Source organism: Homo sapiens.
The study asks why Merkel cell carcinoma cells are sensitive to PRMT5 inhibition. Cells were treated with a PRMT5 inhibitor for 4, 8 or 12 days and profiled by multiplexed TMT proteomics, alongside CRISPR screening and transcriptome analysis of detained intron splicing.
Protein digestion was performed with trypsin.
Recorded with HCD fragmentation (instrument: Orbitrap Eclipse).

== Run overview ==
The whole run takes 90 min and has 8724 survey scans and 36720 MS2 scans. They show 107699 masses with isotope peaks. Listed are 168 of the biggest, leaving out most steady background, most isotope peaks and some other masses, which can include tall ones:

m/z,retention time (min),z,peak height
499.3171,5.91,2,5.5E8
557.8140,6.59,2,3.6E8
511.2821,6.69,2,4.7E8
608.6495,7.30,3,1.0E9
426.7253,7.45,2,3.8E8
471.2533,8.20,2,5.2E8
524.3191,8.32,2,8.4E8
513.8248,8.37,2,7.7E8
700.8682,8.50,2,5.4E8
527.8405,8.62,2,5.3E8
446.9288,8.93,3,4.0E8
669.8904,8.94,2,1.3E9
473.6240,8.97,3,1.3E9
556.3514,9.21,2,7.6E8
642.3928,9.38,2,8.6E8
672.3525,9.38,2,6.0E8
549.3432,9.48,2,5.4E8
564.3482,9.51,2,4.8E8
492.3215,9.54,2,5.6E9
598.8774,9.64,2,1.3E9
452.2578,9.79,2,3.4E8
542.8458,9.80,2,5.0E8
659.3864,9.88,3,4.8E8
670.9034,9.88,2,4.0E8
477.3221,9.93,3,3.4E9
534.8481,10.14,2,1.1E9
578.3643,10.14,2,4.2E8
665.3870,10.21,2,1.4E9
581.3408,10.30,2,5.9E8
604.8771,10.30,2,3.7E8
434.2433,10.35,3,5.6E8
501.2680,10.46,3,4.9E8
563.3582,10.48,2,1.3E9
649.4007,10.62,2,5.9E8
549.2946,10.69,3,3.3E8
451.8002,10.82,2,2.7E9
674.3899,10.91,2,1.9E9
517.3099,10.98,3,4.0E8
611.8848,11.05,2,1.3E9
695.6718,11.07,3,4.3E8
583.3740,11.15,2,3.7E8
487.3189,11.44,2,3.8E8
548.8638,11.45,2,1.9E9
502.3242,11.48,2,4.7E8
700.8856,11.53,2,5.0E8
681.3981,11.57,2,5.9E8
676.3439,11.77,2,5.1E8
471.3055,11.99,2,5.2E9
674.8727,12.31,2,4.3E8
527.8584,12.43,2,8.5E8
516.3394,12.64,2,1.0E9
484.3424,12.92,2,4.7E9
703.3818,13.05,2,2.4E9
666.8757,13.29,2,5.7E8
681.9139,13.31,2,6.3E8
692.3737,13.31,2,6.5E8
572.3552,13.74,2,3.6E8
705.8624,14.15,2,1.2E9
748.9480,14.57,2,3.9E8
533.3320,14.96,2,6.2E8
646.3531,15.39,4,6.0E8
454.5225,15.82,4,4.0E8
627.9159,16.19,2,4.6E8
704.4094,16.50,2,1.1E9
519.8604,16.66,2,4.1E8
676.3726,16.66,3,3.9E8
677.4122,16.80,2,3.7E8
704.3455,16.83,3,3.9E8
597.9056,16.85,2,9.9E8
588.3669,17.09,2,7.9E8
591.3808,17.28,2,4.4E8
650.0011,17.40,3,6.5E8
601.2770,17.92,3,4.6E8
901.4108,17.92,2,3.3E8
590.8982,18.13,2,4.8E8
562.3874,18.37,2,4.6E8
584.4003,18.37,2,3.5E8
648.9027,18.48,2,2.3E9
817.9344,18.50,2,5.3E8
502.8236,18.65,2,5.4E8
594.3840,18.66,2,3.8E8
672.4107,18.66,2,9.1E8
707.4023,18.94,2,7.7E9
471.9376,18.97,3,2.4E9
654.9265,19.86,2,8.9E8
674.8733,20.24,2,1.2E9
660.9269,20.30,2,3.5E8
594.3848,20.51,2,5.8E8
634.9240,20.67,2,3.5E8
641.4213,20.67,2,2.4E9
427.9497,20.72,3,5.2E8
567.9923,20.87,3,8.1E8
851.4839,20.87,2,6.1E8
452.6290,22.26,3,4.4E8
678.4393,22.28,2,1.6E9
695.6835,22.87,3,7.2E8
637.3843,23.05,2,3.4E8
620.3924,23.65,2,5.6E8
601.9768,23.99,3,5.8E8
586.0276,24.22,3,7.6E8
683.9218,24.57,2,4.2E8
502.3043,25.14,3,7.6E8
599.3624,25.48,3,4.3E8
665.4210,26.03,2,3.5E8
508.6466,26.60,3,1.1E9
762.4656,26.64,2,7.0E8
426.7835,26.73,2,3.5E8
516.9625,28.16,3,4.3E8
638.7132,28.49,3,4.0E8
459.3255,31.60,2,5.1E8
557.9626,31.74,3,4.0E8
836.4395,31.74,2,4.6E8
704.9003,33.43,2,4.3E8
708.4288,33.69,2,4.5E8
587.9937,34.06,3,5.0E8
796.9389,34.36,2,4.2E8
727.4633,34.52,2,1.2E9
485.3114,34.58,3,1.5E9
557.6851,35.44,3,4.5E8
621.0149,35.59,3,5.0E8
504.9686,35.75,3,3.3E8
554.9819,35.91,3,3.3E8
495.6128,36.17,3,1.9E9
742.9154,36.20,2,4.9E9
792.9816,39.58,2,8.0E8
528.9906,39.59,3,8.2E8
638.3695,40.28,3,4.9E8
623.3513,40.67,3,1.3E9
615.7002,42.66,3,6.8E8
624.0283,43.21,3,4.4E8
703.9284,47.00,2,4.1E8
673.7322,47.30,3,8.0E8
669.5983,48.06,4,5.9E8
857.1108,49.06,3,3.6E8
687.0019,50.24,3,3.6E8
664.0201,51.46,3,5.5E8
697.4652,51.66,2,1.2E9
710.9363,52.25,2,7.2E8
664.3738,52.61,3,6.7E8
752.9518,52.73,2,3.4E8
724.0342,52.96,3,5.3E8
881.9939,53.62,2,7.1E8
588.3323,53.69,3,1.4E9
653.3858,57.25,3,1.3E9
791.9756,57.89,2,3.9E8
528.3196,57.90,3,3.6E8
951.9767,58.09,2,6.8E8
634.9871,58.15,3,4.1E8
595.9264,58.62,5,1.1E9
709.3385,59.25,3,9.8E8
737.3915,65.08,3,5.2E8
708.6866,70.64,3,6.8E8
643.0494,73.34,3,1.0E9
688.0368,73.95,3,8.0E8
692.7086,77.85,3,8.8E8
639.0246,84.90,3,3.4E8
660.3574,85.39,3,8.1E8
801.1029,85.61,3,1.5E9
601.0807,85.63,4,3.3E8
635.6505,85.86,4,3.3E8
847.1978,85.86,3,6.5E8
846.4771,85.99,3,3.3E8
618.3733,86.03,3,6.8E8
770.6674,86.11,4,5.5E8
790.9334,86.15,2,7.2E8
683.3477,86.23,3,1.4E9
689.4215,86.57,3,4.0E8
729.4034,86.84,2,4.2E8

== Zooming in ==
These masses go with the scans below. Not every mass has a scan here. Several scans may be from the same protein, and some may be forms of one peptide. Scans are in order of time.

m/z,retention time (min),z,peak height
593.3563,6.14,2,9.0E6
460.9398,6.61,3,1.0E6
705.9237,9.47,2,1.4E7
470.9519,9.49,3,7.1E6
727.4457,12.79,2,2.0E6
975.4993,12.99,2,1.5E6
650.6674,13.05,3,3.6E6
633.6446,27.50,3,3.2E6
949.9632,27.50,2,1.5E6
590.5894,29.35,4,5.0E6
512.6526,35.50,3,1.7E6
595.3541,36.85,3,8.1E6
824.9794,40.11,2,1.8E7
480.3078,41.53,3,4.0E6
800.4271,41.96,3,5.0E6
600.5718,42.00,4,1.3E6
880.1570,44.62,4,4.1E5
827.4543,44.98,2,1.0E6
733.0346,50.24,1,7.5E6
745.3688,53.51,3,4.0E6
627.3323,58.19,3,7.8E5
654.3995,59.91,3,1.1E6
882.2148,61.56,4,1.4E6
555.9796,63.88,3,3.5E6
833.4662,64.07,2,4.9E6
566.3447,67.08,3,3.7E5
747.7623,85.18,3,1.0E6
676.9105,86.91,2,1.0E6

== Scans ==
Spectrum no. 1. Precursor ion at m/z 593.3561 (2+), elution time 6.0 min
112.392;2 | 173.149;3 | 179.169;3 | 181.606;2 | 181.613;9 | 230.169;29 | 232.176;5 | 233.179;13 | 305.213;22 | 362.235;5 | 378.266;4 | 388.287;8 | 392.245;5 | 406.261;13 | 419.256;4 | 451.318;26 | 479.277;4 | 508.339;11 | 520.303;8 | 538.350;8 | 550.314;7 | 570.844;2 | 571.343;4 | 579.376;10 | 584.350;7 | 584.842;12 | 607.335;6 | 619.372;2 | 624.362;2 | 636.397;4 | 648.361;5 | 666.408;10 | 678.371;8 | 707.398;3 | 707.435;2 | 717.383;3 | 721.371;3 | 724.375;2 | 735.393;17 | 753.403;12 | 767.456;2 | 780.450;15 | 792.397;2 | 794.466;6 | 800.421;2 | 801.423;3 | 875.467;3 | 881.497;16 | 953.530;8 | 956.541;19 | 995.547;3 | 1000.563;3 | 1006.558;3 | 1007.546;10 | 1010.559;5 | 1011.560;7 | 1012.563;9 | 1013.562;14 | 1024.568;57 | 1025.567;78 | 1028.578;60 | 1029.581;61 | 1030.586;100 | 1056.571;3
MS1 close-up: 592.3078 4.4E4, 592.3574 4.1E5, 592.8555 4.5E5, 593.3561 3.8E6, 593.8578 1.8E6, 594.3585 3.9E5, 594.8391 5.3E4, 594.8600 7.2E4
Likeliest peptide: (+304.21)-SSAGGAK(+304.21), 55%; (+304.21)-SSAGAGK(+304.21), 10%; other, 35%
Source protein: Zinc finger protein 8 (ZNF8, P17098), if the peptide is right
Matched peaks (best match): 451.318 y1; 305.213 whole tag; 735.393 b6; 584.842 precursor-17^2+; 579.376 y3; 584.350 precursor-18^2+; 550.314 b3; 607.335 b4; 794.466 y6; 392.245 b1; 479.277 b2; 636.397 y4; 717.383 b6-18; 707.398 a6; 619.372 y4-17; 707.435 y5

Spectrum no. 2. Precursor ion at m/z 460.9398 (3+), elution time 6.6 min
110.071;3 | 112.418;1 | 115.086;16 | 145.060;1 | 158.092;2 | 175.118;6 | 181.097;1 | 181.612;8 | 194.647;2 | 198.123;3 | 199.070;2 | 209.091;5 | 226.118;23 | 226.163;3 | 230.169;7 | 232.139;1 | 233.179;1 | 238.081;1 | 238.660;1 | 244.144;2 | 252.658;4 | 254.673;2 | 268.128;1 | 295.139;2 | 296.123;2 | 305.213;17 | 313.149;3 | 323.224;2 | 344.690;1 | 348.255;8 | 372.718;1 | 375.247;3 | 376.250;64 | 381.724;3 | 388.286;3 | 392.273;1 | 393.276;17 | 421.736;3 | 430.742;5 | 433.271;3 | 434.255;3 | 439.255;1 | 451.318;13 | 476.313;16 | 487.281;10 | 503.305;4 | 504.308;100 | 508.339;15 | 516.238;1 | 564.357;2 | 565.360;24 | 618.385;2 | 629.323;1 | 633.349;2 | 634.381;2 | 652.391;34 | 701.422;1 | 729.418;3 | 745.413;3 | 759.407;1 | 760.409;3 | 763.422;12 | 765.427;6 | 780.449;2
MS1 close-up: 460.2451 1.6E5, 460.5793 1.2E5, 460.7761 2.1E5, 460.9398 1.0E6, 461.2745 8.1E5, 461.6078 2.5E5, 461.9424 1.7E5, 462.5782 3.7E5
Likeliest peptide: (+304.21)-AQPQSGGK(+304.21), 99%
Source protein: G protein-regulated inducer of neurite outgrowth 1 (GPRIN1, Q7Z2K8)
Matched peaks: 504.308 b2; 376.250 b1; 652.391 y4; 565.360 y3; 226.118 int. QP; 305.213 whole tag; 476.313 a2; 508.339 y2; 451.318 y1; 763.422 y5-17; 487.281 b2-17; 348.255 a1; 430.742 y6-17^2+; 313.149 int. PQS; 198.123 int. QP-28; 729.418 b4; 381.724 y5-18^2+; 226.163 y1^2+; 295.139 int. PQS-18; 634.381 y4-18; 254.673 y2^2+; 780.449 y5; 701.422 a4; 145.060 int. SG; 439.255 y6^2+

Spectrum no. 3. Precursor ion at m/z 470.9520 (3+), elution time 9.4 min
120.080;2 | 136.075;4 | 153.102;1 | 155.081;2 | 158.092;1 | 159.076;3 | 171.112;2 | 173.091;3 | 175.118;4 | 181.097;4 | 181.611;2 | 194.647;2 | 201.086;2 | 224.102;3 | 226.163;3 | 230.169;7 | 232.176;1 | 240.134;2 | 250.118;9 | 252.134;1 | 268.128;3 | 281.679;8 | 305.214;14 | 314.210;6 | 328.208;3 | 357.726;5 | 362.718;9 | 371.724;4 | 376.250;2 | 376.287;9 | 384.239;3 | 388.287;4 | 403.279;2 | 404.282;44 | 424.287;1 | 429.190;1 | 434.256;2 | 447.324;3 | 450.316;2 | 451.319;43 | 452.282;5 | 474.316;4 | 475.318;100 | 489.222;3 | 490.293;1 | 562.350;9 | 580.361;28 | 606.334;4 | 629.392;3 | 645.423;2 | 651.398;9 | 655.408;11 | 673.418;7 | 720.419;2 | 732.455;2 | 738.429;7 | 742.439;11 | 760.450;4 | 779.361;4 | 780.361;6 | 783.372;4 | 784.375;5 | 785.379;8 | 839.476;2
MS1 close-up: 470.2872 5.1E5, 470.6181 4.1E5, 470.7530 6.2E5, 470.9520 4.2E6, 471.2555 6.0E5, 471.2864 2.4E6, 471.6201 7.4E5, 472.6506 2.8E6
Likeliest peptide: (+304.21)-VAPTSAEK(+304.21), 99%
Source protein: G protein-regulated inducer of neurite outgrowth 1 (GPRIN1, Q7Z2K8)
Matched peaks: 475.318 b2; 404.282 b1; 451.319 y1; 580.361 y2; 305.214 whole tag; 655.408 b4-18; 742.439 b5-18; 562.350 y2-18; 376.287 a1; 651.398 y3; 281.679 y2-18^2+; 673.418 b4; 738.429 y4; 760.450 b5; 447.324 a2; 226.163 y1^2+; 173.091 int. AE-28; 159.076 int. SA; 201.086 int. AE; 839.476 y5; 645.423 a4; 720.419 y4-18; 732.455 a5

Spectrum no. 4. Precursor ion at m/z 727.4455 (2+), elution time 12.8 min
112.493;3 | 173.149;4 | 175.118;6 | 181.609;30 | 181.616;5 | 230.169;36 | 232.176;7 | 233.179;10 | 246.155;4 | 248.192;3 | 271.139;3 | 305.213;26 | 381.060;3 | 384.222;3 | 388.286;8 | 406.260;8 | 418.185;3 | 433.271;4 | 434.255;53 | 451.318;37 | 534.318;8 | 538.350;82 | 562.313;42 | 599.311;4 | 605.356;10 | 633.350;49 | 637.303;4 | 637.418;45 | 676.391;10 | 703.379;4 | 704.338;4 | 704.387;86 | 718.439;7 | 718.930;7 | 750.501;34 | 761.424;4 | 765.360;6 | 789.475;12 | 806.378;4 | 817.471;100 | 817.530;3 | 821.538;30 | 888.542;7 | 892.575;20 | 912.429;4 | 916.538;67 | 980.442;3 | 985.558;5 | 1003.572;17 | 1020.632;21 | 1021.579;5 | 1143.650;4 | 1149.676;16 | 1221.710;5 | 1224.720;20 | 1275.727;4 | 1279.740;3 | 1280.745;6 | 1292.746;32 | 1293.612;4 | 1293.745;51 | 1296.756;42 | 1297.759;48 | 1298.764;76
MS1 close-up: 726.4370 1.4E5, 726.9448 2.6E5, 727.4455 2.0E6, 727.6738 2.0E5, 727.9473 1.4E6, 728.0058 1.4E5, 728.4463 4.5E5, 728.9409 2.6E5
Likeliest peptide: (+304.21)-EQAALVSK(+304.21), 99%
Source protein: Microtubule cross-linking factor 2 (MTCL2, O94964)
Matched peaks: 817.471 b5; 704.387 b4; 538.350 y2; 916.538 b6; 434.255 b1; 633.350 b3; 637.418 y3; 562.313 b2; 451.318 y1; 750.501 y4; 821.538 y5; 305.213 whole tag; 1020.632 y7; 892.575 y6; 1003.572 b7; 789.475 a5; 605.356 a3; 676.391 a4; 534.318 a2; 406.260 a1; 718.439 precursor-18^2+; 718.930 precursor-17^2+; 888.542 a6; 985.558 b7-18; 384.222 int. QAAL; 271.139 int. QAA

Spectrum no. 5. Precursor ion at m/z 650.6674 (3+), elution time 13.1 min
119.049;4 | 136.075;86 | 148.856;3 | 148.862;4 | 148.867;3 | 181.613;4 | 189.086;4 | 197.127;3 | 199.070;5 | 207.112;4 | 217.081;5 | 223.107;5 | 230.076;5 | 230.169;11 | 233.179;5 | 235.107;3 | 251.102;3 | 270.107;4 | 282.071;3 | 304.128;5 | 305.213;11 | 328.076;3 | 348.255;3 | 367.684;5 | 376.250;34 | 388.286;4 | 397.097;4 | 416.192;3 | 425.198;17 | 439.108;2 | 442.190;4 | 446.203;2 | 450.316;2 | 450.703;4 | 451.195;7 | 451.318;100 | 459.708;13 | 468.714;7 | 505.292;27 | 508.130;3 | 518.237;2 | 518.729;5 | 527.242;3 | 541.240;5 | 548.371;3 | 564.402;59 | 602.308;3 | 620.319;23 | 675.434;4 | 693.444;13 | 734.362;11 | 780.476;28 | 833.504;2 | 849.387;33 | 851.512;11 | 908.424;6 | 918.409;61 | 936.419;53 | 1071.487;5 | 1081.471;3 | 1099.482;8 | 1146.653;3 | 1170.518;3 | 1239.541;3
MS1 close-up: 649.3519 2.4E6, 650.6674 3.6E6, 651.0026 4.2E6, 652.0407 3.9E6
Likeliest peptide: (+304.21)-AEDNDSYASEIK(+304.21), 99%
Source protein: Microtubule cross-linking factor 2 (MTCL2, O94964)
Matched peaks: 451.318 y1; 136.075 immonium Y; 918.409 b6-18; 564.402 y2; 936.419 b6; 376.250 b1; 849.387 b5; 780.476 y4; 505.292 b2; 620.319 b3; 693.444 y3; 305.213 whole tag; 734.362 b4; 851.512 y5; 1099.482 b7; 908.424 a6; 217.081 int. SE; 1071.487 a7; 230.076 int. DN; 223.107 int. SY-28; 199.070 int. SE-18; 189.086 int. SE-28; 675.434 y3-18; 207.112 int. YA-28; 1081.471 b7-18; 1170.518 b8; 348.255 a1; 251.102 int. SY; 602.308 b3-18; 1239.541 b9-18; 235.107 int. YA; 833.504 y5-18

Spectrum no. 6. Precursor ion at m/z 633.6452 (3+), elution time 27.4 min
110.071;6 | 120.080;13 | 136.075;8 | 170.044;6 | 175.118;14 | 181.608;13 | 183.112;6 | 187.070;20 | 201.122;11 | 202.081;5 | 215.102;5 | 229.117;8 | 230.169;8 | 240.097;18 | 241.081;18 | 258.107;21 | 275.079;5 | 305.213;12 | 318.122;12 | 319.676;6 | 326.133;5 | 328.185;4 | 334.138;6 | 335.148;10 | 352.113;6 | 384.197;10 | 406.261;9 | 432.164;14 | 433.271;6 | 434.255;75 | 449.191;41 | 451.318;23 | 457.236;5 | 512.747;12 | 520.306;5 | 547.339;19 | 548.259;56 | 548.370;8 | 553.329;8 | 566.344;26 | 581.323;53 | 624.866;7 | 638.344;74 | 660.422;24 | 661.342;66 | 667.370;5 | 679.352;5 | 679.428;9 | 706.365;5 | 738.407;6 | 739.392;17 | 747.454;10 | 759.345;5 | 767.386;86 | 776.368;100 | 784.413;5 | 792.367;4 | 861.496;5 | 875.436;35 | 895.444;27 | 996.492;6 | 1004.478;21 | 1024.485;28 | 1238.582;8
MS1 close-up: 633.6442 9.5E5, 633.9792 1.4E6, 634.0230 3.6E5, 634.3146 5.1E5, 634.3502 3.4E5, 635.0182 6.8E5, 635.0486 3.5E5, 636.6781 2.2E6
Likeliest peptide: (+304.21)-EFGEQEVDLVNC(+57.02)R, 99%
Source protein: Lysine-specific demethylase 3A (KDM3A, Q9Y4C1)
Matched peaks: 776.368 y6; 767.386 b4; 434.255 b1; 638.344 b3; 661.342 y5; 548.259 y4; 581.323 b2; 449.191 y3; 875.436 y7; 1024.485 b6; 895.444 b5; 1004.478 y8; 258.107 int. EQ; 187.070 int. GE; 240.097 int. EQ-18; 739.392 a4; 175.118 y1; 432.164 y3-17; 120.080 immonium F; 305.213 whole tag; 318.122 y2-17; 201.122 int. EV-28; 335.148 y2; 406.261 a1; 553.329 a2; 229.117 int. EV; 1238.582 b8; 334.138 int. FGE; 996.492 a6; 275.079 int. NC(+57.02); 759.345 y6-17; 215.102 int. VD; 328.185 int. VDL

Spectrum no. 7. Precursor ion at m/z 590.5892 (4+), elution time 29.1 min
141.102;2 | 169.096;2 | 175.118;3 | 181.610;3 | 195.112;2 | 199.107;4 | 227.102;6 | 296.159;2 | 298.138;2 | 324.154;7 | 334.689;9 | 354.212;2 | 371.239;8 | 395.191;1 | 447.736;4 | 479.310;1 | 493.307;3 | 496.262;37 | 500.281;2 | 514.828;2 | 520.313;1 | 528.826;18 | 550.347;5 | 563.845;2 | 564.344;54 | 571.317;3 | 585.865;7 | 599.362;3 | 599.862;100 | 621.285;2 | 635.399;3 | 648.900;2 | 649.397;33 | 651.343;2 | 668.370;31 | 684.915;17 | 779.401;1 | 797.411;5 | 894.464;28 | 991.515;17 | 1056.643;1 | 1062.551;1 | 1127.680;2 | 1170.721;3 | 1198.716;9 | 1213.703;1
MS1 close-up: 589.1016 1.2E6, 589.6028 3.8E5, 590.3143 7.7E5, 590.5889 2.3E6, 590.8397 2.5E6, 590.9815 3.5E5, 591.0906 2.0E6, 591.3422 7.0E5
Likeliest peptide: (+304.21)-VRPGSALAAAVAPPEPAEPVR, 99%
Source protein: G protein-regulated inducer of neurite outgrowth 1 (GPRIN1, Q7Z2K8)
Matched peaks: 599.862 b10^2+; 564.344 b9^2+; 496.262 y9^2+; 649.397 b11^2+; 668.370 y6; 894.464 y8; 528.826 b8^2+; 684.915 b12^2+; 991.515 y9; 334.689 y6^2+; 1198.716 b10; 371.239 y3; 324.154 int. PPE; 227.102 int. PE; 797.411 y7; 447.736 y8^2+; 199.107 int. PE-28; 493.307 b7^2+; 175.118 y1; 571.317 y5; 1170.721 a10; 169.096 int. AP; 354.212 y3-17; 621.285 int. PPEPAE; 195.112 int. PP; 1127.680 b9; 298.138 int. EPA; 500.281 y4; 141.102 int. AP-28; 651.343 y6-17; 1062.551 y10; 779.401 y7-18; 1056.643 b8; 395.191 int. APPE; 520.313 b8-17^2+

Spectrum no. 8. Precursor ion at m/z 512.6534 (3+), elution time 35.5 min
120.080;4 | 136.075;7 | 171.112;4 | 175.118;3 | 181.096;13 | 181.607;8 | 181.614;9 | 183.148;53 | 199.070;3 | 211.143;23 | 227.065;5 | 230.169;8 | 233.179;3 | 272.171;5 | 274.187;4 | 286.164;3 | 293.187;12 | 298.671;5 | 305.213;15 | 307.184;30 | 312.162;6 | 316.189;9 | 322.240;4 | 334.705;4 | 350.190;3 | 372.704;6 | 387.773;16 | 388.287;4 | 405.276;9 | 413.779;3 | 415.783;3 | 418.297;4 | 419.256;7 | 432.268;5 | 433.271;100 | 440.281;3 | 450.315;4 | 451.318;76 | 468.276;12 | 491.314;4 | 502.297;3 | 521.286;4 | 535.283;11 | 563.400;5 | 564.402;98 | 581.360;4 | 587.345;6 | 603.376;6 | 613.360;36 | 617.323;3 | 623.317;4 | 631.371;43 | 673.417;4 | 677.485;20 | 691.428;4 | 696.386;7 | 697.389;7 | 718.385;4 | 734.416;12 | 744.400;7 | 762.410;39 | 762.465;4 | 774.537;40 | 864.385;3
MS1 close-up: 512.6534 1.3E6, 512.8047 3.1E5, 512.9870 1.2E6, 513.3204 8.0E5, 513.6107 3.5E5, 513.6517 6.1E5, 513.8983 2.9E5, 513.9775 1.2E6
Likeliest peptide: (+304.21)-QPTMPILK(+304.21), 99%
Source protein: Lysine-specific demethylase 3A (KDM3A, Q9Y4C1)
Matched peaks: 433.271 b1; 564.402 y2; 451.318 y1; 183.148 int. PI-28; 631.371 b3; 774.537 y4; 762.410 b4; 613.360 b3-18; 211.143 int. PI; 677.485 y3; 387.773 y4^2+; 305.213 whole tag; 734.416 a4; 405.276 a1; 744.400 b4-18; 603.376 a3

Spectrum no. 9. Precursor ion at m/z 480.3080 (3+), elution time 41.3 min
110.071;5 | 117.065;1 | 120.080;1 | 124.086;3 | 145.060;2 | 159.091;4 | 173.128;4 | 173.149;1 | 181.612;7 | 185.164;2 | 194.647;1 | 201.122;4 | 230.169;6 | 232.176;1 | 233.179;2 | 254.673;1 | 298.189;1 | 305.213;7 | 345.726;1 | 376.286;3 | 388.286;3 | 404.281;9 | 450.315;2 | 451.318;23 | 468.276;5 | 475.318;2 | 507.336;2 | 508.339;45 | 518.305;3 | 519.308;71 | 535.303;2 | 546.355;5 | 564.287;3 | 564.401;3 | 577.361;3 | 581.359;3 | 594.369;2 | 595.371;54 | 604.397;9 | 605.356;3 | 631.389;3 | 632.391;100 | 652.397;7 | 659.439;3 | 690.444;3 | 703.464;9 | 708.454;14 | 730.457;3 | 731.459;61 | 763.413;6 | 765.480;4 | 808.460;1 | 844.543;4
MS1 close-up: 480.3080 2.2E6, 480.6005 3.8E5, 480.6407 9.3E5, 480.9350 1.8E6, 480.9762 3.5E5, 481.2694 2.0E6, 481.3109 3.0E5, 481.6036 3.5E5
Likeliest peptide: (+304.21)-VDLVLSGK(+304.21), 99%
Source protein: G protein-regulated inducer of neurite outgrowth 1 (GPRIN1, Q7Z2K8)
Matched peaks: 632.391 b3; 519.308 b2; 731.459 b4; 595.371 y3; 508.339 y2; 451.318 y1; 708.454 y4; 604.397 a3; 404.281 b1; 703.464 a4; 305.213 whole tag; 173.128 int. LS-28; 201.122 int. LS; 844.543 b5; 577.361 y3-18; 690.444 y4-18; 376.286 a1; 145.060 int. SG; 298.189 y3^2+; 117.065 int. SG-28; 254.673 y2^2+; 345.726 y4-18^2+

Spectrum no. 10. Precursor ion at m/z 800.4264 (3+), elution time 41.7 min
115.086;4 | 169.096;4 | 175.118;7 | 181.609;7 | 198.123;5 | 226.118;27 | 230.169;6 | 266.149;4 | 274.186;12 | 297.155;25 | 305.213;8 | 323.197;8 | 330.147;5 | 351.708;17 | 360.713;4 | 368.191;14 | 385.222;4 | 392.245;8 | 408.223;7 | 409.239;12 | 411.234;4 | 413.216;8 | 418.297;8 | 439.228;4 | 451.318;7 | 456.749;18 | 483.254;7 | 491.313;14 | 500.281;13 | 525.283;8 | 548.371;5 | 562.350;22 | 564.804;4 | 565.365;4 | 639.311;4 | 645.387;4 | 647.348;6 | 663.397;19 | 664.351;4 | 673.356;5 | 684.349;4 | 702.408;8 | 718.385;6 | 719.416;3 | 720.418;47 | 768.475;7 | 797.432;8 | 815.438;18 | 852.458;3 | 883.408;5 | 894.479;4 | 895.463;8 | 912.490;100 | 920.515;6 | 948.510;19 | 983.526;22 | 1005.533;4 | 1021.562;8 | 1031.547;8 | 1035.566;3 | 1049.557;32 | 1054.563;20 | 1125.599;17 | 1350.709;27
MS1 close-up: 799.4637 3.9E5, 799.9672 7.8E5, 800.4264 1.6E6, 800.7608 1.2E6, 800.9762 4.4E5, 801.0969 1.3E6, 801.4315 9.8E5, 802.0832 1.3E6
Likeliest peptide: (+304.21)-SVATGPMTPQAAAPPAFPEVR, 99%
Source protein: G protein-regulated inducer of neurite outgrowth 1 (GPRIN1, Q7Z2K8)
Matched peaks: 912.490 y8; 720.418 b5; 1049.557 b8; 226.118 int. PQ; 1350.709 y13; 297.155 int. PQA; 562.350 b3; 983.526 y9; 1054.563 y10; 948.510 b7; 663.397 b4; 815.438 y7; 456.749 y8^2+; 1125.599 y11; 491.313 b2; 368.191 int. PQAA; 500.281 y4; 274.186 y2; 392.245 b1; 895.463 y8-17; 1021.562 a8; 1031.547 b8-18; 413.216 int. PPAF; 702.408 b5-18; 305.213 whole tag; 797.432 y7-18; 408.223 y7^2+; 175.118 y1; 483.254 y4-17; 718.385 y6; 920.515 a7; 647.348 y5; 198.123 int. PQ-28; 330.147 int. PMT; 894.479 y8-18; 439.228 int. PQAAA; 385.222 y3-18; 639.311 int. PPAFPE; 169.096 int. AP; 266.149 int. APP; 645.387 b4-18

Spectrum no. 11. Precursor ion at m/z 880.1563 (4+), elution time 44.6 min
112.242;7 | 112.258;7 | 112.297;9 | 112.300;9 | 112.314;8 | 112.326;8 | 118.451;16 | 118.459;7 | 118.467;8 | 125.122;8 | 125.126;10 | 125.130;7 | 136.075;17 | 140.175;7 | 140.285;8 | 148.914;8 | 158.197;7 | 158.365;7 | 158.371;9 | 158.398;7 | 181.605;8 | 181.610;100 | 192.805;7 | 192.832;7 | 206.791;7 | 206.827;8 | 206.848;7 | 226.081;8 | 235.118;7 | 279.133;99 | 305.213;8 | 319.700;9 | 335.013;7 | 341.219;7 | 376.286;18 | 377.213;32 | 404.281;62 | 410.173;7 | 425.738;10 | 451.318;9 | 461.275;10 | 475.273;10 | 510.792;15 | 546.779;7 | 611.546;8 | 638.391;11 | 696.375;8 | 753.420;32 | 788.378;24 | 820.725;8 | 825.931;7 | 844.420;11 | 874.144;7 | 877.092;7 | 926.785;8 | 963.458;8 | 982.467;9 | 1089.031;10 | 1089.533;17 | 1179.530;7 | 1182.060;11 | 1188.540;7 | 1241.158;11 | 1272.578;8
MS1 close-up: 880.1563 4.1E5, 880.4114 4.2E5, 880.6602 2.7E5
Likeliest peptide: (+304.21)-VPHDPVALEEHFRDDDEGPVSNQGYMPY, 99%
Source protein: Switch-associated protein 70 (SWAP70, Q9UH65)
Matched peaks: 279.133 y2; 404.281 b1; 753.420 b4; 377.213 b4^2+; 788.378 b18^3+; 376.286 a1; 1089.533 b16^2+ iso1; 136.075 immonium Y; 510.792 b7^2+; 1182.060 b18^2+; 638.391 b3; 475.273 b6^2+; 1089.031 b16^2+; 425.738 b5^2+; 319.700 b3^2+; 982.467 b24^3+; 696.375 b10^2+; 963.458 b23^3+; 820.725 b19^3+; 305.213 whole tag; 410.173 y3; 235.118 int. PH

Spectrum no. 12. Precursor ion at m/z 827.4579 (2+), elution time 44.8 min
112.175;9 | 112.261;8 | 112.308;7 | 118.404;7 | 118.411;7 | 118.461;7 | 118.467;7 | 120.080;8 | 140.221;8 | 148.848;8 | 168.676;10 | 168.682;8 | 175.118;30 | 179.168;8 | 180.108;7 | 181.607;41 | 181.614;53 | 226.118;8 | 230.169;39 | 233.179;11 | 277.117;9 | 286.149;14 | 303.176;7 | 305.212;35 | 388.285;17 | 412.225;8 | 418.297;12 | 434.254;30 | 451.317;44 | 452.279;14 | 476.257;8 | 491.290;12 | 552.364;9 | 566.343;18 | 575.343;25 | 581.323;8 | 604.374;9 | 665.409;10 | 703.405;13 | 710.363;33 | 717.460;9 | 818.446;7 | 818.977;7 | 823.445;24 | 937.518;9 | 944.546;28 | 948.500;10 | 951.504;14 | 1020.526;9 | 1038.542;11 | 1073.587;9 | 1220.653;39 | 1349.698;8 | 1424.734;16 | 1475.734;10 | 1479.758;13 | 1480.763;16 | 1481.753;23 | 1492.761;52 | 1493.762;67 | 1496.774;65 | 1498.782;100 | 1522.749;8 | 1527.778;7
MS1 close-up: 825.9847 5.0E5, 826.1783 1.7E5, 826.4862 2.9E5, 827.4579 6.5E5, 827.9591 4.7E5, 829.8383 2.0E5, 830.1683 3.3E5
Likeliest peptide: (+304.21)-EFELQSLSLQR, 99%
Source protein: Microtubule cross-linking factor 2 (MTCL2, O94964)
Matched peaks: 1220.653 y10; 305.212 whole tag; 710.363 b3; 175.118 y1; 434.254 b1; 944.546 y8; 823.445 b4; 951.504 b5; 286.149 y2-17; 703.405 y6; 1038.542 b6; 1020.526 b6-18; 1073.587 y9; 120.080 immonium F; 581.323 b2; 818.446 precursor-18^2+; 303.176 y2

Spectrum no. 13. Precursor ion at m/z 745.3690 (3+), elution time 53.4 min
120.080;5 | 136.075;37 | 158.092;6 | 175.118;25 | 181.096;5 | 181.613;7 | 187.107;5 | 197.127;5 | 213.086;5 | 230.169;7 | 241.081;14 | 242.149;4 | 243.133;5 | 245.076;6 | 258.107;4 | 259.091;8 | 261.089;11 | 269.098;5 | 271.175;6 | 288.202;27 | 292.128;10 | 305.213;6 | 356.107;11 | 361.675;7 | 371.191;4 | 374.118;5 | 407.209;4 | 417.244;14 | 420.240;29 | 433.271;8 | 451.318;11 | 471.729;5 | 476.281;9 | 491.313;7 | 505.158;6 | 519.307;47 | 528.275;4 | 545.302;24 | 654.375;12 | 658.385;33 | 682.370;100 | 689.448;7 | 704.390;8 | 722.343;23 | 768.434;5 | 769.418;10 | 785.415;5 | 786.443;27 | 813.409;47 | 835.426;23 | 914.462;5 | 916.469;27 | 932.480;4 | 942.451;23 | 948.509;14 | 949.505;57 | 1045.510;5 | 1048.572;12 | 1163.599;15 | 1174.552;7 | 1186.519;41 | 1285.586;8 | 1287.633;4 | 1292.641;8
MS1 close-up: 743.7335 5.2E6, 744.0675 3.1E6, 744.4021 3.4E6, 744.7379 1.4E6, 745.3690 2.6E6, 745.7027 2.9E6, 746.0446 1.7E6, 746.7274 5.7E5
Likeliest peptide: (+304.21)-DVYMEEDVYQLQELR, 99%
Source protein: Microtubule cross-linking factor 2 (MTCL2, O94964)
Matched peaks: 682.370 b3; 949.505 y7; 519.307 b2; 813.409 b4; 1186.519 b7; 136.075 immonium Y; 658.385 y5; 420.240 b1; 288.202 y2; 786.443 y6; 175.118 y1; 545.302 y4; 942.451 b5; 1163.599 y9; 417.244 y3; 241.081 int. EE-18; 1048.572 y8; 654.375 a3; 261.089 int. ME; 356.107 int. EED-18; 769.418 y6-17; 292.128 int. YQ; 259.091 int. EE; 1285.586 b8; 1292.641 y10; 491.313 a2; 305.213 whole tag; 271.175 y2-17; 505.158 int. MEED; 245.076 int. ED; 158.092 y1-17; 374.118 int. EED; 768.434 y6-18; 785.415 a4; 914.462 a5; 243.133 int. EL; 371.191 int. LQE; 528.275 y4-17; 932.480 y7-17; 242.149 int. QL; 258.107 int. QE

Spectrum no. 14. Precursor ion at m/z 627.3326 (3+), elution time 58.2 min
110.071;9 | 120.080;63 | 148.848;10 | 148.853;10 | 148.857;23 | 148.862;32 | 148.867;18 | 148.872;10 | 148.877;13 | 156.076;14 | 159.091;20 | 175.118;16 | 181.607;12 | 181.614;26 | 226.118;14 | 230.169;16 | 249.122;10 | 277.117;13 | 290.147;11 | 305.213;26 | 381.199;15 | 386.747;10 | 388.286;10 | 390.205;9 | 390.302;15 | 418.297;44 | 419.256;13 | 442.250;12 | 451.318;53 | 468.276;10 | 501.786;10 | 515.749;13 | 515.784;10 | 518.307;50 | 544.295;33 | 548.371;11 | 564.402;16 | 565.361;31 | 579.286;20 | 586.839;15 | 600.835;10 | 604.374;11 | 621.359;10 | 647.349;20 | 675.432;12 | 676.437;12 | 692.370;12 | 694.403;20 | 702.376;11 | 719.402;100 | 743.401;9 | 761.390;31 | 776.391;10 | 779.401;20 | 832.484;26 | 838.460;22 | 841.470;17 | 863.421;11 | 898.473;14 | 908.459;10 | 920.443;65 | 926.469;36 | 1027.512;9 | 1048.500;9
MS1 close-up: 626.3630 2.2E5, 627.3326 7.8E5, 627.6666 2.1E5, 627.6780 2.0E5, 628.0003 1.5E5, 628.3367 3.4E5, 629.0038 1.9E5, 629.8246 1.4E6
Likeliest peptide: (+304.21)-IWDLQGSEEPVFR, 99%
Source protein: WD repeat-containing protein 74 (WDR74, Q6RFH5)
Matched peaks: 719.402 b3; 920.443 y8; 120.080 immonium F; 518.307 y4; 418.297 b1; 832.484 b4; 305.213 whole tag; 159.091 immonium W; 647.349 y5; 175.118 y1; 390.302 a1; 515.749 y9-18^2+; 604.374 b2; 863.421 y7; 776.391 y6; 1048.500 y9

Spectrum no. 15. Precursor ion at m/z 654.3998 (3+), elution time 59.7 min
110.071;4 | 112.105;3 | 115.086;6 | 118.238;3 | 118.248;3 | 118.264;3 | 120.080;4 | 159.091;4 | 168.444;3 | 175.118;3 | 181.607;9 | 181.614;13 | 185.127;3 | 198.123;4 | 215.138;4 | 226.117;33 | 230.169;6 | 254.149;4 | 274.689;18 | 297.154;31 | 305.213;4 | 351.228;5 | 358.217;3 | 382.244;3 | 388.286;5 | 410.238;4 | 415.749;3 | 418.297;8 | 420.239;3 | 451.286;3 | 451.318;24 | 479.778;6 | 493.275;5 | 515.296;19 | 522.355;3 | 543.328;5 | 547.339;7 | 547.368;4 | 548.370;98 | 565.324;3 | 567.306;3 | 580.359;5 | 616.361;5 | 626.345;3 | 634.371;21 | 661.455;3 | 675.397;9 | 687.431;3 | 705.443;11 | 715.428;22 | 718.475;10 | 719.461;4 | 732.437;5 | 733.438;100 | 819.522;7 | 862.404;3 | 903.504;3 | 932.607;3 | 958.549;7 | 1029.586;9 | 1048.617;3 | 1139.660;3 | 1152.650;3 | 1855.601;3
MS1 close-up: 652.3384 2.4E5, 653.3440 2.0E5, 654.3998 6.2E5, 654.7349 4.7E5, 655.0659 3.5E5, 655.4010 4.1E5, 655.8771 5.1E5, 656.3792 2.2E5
Likeliest peptide: (+304.21)-LESVPQALTGLPK(+304.21), 99%
Source protein: Lysine-specific demethylase 3A (KDM3A, Q9Y4C1)
Matched peaks: 733.438 b4; 548.370 y2; 226.117 int. PQ; 297.154 int. PQA; 451.318 y1; 715.428 b4-18; 634.371 b3; 274.689 y2^2+; 705.443 a4; 718.475 y4; 1029.586 b7; 418.297 b1; 958.549 b6; 547.339 b2; 819.522 y5; 351.228 y4-17^2+; 616.361 b3-18; 305.213 whole tag; 198.123 int. PQ-28; 215.138 int. LT; 410.238 int. PQAL; 932.607 y6; 661.455 y3; 185.127 int. AL

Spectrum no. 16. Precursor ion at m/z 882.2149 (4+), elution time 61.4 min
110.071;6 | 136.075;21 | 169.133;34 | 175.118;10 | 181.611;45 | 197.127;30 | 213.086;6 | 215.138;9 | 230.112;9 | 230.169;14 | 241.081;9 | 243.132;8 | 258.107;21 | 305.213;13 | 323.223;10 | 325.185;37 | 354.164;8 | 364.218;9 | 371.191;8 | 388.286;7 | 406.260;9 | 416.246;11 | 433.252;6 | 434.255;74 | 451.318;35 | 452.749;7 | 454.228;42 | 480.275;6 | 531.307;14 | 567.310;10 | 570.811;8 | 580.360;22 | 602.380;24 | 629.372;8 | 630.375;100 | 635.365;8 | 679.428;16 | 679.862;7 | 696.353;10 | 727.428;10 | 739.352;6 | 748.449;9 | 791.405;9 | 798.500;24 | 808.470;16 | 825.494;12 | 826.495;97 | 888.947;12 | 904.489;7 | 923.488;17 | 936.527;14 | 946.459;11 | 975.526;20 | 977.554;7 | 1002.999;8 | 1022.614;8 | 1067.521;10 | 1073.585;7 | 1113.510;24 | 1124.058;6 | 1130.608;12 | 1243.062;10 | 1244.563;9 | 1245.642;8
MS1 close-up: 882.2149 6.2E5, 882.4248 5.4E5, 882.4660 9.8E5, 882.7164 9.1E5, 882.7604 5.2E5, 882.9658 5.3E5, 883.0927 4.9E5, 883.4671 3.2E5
Likeliest peptide: (+304.21)-EPVPVPVQEIEIDSTTELDGHQEVEK(+304.21), 99%
Source protein: NudC domain-containing protein 3 (NUDCD3, Q8IVD9)
Matched peaks: 630.375 b3; 826.495 b5; 434.255 b1; 454.228 int. PVQE; 325.185 int. PVQ; 451.318 y1; 169.133 int. PV-28; 197.127 int. PV; 602.380 a3; 798.500 a5; 580.360 y2; 258.107 int. QE; 808.470 y4; 679.428 y3; 531.307 b2; 936.527 y5; 305.213 whole tag; 888.947 y13^2+; 1130.608 y7; 946.459 y14^2+; 1067.521 y16^2+; 696.353 int. PVQEIE; 567.310 int. PVQEI; 727.428 b4; 406.260 a1; 230.112 int. QE-28; 215.138 int. EI-28; 1002.999 y15^2+; 371.191 int. QEI; 1022.614 b7; 1245.642 y8; 243.132 int. EI; 1073.585 y6; 679.862 y9^2+; 1124.058 y17^2+; 110.071 immonium H

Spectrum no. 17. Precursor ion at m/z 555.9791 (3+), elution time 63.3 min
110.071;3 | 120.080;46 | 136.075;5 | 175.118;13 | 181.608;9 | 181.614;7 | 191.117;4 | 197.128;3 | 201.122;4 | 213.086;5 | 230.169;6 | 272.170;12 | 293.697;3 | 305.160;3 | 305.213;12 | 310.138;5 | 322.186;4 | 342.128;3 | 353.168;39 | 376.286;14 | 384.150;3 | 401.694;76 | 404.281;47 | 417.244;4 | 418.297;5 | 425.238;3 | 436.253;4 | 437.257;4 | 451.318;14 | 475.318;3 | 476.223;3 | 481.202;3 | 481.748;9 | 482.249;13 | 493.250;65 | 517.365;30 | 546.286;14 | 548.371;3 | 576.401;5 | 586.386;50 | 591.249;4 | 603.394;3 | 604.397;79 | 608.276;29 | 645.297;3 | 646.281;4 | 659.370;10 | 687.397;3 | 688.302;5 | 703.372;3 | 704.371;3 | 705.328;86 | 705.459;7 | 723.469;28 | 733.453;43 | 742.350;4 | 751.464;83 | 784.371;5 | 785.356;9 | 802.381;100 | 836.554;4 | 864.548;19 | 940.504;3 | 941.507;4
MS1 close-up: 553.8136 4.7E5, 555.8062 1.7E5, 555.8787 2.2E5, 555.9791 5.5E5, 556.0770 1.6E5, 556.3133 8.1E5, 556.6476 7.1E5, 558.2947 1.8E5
Likeliest peptide: (+304.21)-VLSFIPPDGNFR, 99%
Source protein: AP-3 complex subunit mu-1 (AP3M1, Q9Y2T2)
Matched peaks: 802.381 y7; 705.328 y6; 751.464 b4; 604.397 b3; 401.694 y7^2+; 493.250 y4; 586.386 b3-18; 404.281 b1; 120.080 immonium F; 733.453 b4-18; 353.168 y6^2+; 517.365 b2; 608.276 y5; 723.469 a4; 864.548 b5; 376.286 a1; 175.118 y1; 305.213 whole tag; 785.356 y7-17; 784.371 y7-18; 576.401 a3; 310.138 int. PPD; 213.086 int. PD; 688.302 y6-17; 201.122 int. LS; 322.186 y2; 836.554 a5; 591.249 y5-17; 305.160 y2-17; 384.150 int. PDGN; 481.202 int. PPDGN; 476.223 y4-17

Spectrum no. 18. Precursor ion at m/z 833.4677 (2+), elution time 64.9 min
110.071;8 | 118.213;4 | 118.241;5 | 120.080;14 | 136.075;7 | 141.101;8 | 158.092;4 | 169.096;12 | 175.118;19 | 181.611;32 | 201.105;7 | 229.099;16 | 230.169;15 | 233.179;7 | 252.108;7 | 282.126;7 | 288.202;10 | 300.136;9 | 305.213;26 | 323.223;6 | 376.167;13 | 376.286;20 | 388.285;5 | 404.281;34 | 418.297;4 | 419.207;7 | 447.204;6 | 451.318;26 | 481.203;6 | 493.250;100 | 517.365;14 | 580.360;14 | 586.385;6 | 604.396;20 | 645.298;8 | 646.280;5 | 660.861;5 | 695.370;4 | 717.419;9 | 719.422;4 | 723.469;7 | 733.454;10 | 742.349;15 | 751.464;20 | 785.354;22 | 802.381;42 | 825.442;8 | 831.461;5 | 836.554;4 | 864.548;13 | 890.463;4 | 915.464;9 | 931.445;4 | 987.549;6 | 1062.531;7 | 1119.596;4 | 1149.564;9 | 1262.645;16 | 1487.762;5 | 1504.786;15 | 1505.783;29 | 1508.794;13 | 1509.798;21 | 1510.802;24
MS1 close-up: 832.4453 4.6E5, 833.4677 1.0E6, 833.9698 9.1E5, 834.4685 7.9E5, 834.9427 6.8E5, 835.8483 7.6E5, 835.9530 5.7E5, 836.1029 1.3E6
Same neutral mass as scan 17, in a different charge state, but 2 min later. Shared peaks include that scan's b1, b2, b3, b4, b5, y1, y4 and y7.
Likeliest peptide: (+304.21)-VLSFIPPDGNFR, 99%
Source protein: AP-3 complex subunit mu-1 (AP3M1, Q9Y2T2)
Matched peaks: 493.250 y4; 802.381 y7; 404.281 b1; 305.213 whole tag; 785.354 y7-17; 604.396 b3; 376.286 a1; 751.464 b4; 175.118 y1; 1262.645 y11; 517.365 b2; 120.080 immonium F; 864.548 b5; 733.454 b4-18; 1149.564 y10; 915.464 y8; 723.469 a4; 1062.531 y9; 481.203 int. PPDGN; 586.385 b3-18; 836.554 a5; 158.092 y1-17

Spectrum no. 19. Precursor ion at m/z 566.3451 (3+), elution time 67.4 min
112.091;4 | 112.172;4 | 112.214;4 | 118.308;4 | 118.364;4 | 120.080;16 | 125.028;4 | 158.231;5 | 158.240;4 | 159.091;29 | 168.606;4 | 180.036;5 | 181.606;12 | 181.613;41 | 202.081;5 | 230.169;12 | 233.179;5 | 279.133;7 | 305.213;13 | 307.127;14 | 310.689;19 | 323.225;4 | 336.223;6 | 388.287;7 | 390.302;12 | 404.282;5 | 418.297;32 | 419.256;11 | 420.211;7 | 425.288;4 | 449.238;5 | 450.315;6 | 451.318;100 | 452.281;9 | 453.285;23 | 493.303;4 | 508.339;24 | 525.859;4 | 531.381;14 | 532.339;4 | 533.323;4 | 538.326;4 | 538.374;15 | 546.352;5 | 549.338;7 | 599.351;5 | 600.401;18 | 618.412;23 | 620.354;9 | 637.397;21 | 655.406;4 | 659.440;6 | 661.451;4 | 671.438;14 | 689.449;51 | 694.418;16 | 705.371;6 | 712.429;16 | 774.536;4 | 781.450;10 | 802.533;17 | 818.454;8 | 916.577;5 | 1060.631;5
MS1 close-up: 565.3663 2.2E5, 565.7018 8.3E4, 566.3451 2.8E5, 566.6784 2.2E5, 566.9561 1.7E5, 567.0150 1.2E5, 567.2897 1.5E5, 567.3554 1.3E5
Likeliest peptide: (+304.21)-LLSALNSGWK(+304.21), 99%
Source protein: Pleckstrin homology domain-containing family M member 2 (PLEKHM2, Q8IWE5)
Matched peaks: 451.318 y1; 689.449 b4; 418.297 b1; 159.091 immonium W; 618.412 b3; 637.397 y2; 310.689 y2-17^2+; 600.401 b3-18; 802.533 b5; 694.418 y3; 531.381 b2; 671.438 b4-18; 305.213 whole tag; 390.302 a1; 781.450 y4; 916.577 b6; 202.081 int. NS; 1060.631 b8; 661.451 a4; 774.536 a5

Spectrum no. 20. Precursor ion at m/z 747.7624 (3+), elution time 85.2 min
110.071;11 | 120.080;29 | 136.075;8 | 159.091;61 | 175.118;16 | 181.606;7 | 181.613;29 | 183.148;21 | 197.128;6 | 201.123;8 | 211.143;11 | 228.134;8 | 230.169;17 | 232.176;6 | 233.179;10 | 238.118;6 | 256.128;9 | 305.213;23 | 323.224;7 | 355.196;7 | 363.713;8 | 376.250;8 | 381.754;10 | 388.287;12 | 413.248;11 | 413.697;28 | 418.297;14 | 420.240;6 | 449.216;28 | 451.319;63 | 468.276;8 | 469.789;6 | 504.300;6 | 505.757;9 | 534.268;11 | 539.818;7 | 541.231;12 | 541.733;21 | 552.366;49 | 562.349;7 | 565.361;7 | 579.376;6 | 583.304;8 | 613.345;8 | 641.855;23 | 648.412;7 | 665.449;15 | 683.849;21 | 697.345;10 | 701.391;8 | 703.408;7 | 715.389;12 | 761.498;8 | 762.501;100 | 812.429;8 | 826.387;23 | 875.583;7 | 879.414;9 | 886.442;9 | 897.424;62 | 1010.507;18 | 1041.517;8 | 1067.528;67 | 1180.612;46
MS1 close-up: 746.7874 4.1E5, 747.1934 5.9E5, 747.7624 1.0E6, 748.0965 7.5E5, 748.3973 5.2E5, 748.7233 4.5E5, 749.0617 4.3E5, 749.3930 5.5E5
Likeliest peptide: (+304.21)-YDNEAIGLWLPLTK(+304.21), 99%
Source protein: Lysine-specific demethylase 3A (KDM3A, Q9Y4C1)
Matched peaks: 762.501 y4; 1067.528 b7; 451.319 y1; 897.424 b5; 159.091 immonium W; 552.366 y2; 1180.612 b8; 826.387 b4; 305.213 whole tag; 183.148 int. LP-28; 1010.507 b6; 665.449 y3; 211.143 int. LP; 381.754 y4^2+; 697.345 b3; 879.414 b5-18; 136.075 immonium Y; 468.276 b1; 583.304 b2; 875.583 y5

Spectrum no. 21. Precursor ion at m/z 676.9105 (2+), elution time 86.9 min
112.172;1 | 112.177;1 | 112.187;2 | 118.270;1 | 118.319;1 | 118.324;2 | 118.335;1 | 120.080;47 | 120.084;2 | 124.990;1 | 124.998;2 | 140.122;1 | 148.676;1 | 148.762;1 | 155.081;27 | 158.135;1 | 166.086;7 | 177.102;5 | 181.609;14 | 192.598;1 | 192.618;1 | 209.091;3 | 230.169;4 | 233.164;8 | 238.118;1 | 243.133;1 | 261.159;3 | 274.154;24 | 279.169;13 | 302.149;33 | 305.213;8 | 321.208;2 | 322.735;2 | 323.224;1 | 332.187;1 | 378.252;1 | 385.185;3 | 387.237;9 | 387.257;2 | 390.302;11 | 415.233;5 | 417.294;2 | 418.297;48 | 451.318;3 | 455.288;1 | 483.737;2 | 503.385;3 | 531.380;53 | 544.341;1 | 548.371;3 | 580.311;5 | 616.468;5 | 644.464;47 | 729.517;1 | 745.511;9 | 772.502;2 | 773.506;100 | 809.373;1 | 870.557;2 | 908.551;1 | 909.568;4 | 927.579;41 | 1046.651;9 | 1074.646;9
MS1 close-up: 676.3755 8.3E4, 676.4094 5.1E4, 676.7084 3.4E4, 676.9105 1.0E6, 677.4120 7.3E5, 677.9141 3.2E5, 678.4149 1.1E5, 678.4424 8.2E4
Likeliest peptide: (+304.21)-IIIEPGFLF, 99%
Source protein: Microtubule cross-linking factor 2 (MTCL2, O94964)
Matched peaks: 773.506 b4; 531.380 b2; 418.297 b1; 644.464 b3; 120.080 immonium F; 927.579 b6; 302.149 int. PGF; 155.081 int. PG; 279.169 y2; 390.302 a1; 745.511 a4; 1046.651 a7; 1074.646 b7; 305.213 whole tag; 166.086 y1; 580.311 y5; 415.233 int. PGFL; 616.468 a3; 909.568 b6-18; 503.385 a2; 261.159 y2-18; 870.557 b5; 243.133 int. IE

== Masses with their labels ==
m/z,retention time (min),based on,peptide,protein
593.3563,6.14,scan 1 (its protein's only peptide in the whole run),(+304.21)-SSAGGAK(+304.21) (uncertain),"ZNF8, if the peptide is right (rests on one peptide)"
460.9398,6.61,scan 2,(+304.21)-AQPQSGGK(+304.21),GPRIN1
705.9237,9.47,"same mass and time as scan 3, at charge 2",(+304.21)-VAPTSAEK(+304.21),GPRIN1
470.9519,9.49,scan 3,(+304.21)-VAPTSAEK(+304.21),GPRIN1
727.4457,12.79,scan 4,(+304.21)-EQAALVSK(+304.21),MTCL2
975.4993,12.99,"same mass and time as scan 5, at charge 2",(+304.21)-AEDNDSYASEIK(+304.21),MTCL2
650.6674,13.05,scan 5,(+304.21)-AEDNDSYASEIK(+304.21),MTCL2
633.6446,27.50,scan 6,(+304.21)-EFGEQEVDLVNC(+57.02)R,KDM3A
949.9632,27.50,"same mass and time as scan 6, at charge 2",(+304.21)-EFGEQEVDLVNC(+57.02)R,KDM3A
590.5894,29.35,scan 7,(+304.21)-VRPGSALAAAVAPPEPAEPVR,GPRIN1
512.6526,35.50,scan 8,(+304.21)-QPTMPILK(+304.21),KDM3A
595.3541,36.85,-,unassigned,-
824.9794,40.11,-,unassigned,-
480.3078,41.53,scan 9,(+304.21)-VDLVLSGK(+304.21),GPRIN1
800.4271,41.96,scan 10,(+304.21)-SVATGPMTPQAAAPPAFPEVR,GPRIN1
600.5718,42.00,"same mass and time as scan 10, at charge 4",(+304.21)-SVATGPMTPQAAAPPAFPEVR,GPRIN1
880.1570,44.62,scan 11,(+304.21)-VPHDPVALEEHFRDDDEGPVSNQGYMPY,SWAP70
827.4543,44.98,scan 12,(+304.21)-EFELQSLSLQR,MTCL2
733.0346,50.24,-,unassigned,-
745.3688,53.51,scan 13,(+304.21)-DVYMEEDVYQLQELR,MTCL2
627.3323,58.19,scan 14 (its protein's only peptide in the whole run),(+304.21)-IWDLQGSEEPVFR,WDR74 (rests on one peptide)
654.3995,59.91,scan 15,(+304.21)-LESVPQALTGLPK(+304.21),KDM3A
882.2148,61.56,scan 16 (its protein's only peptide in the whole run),(+304.21)-EPVPVPVQEIEIDSTTELDGHQEVEK(+304.21),NUDCD3 (rests on one peptide)
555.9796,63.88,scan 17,(+304.21)-VLSFIPPDGNFR,AP3M1
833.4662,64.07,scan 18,(+304.21)-VLSFIPPDGNFR,AP3M1
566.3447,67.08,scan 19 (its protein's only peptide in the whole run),(+304.21)-LLSALNSGWK(+304.21),PLEKHM2 (rests on one peptide)
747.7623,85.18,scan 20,(+304.21)-YDNEAIGLWLPLTK(+304.21),KDM3A
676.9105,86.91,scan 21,(+304.21)-IIIEPGFLF,MTCL2

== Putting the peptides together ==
- Scans 2, 3, 7, 9 and 10: 5 peptides of G protein-regulated inducer of neurite outgrowth 1 (GPRIN1, Q7Z2K8). These scans cover residues 273-288, 630-637 and 870-911 of its 1008 residues.
- Scans 4, 5, 12, 13 and 21: 5 peptides of Microtubule cross-linking factor 2 (MTCL2, O94964). These scans cover residues 244-258, 658-665, 810-821, 874-884 and 1274-1282 of its 1661 residues.
- Scans 6, 8, 15 and 20: 4 peptides of Lysine-specific demethylase 3A (KDM3A, Q9Y4C1). These scans cover residues 403-415, 595-608, 840-847 and 998-1010 of its 1321 residues.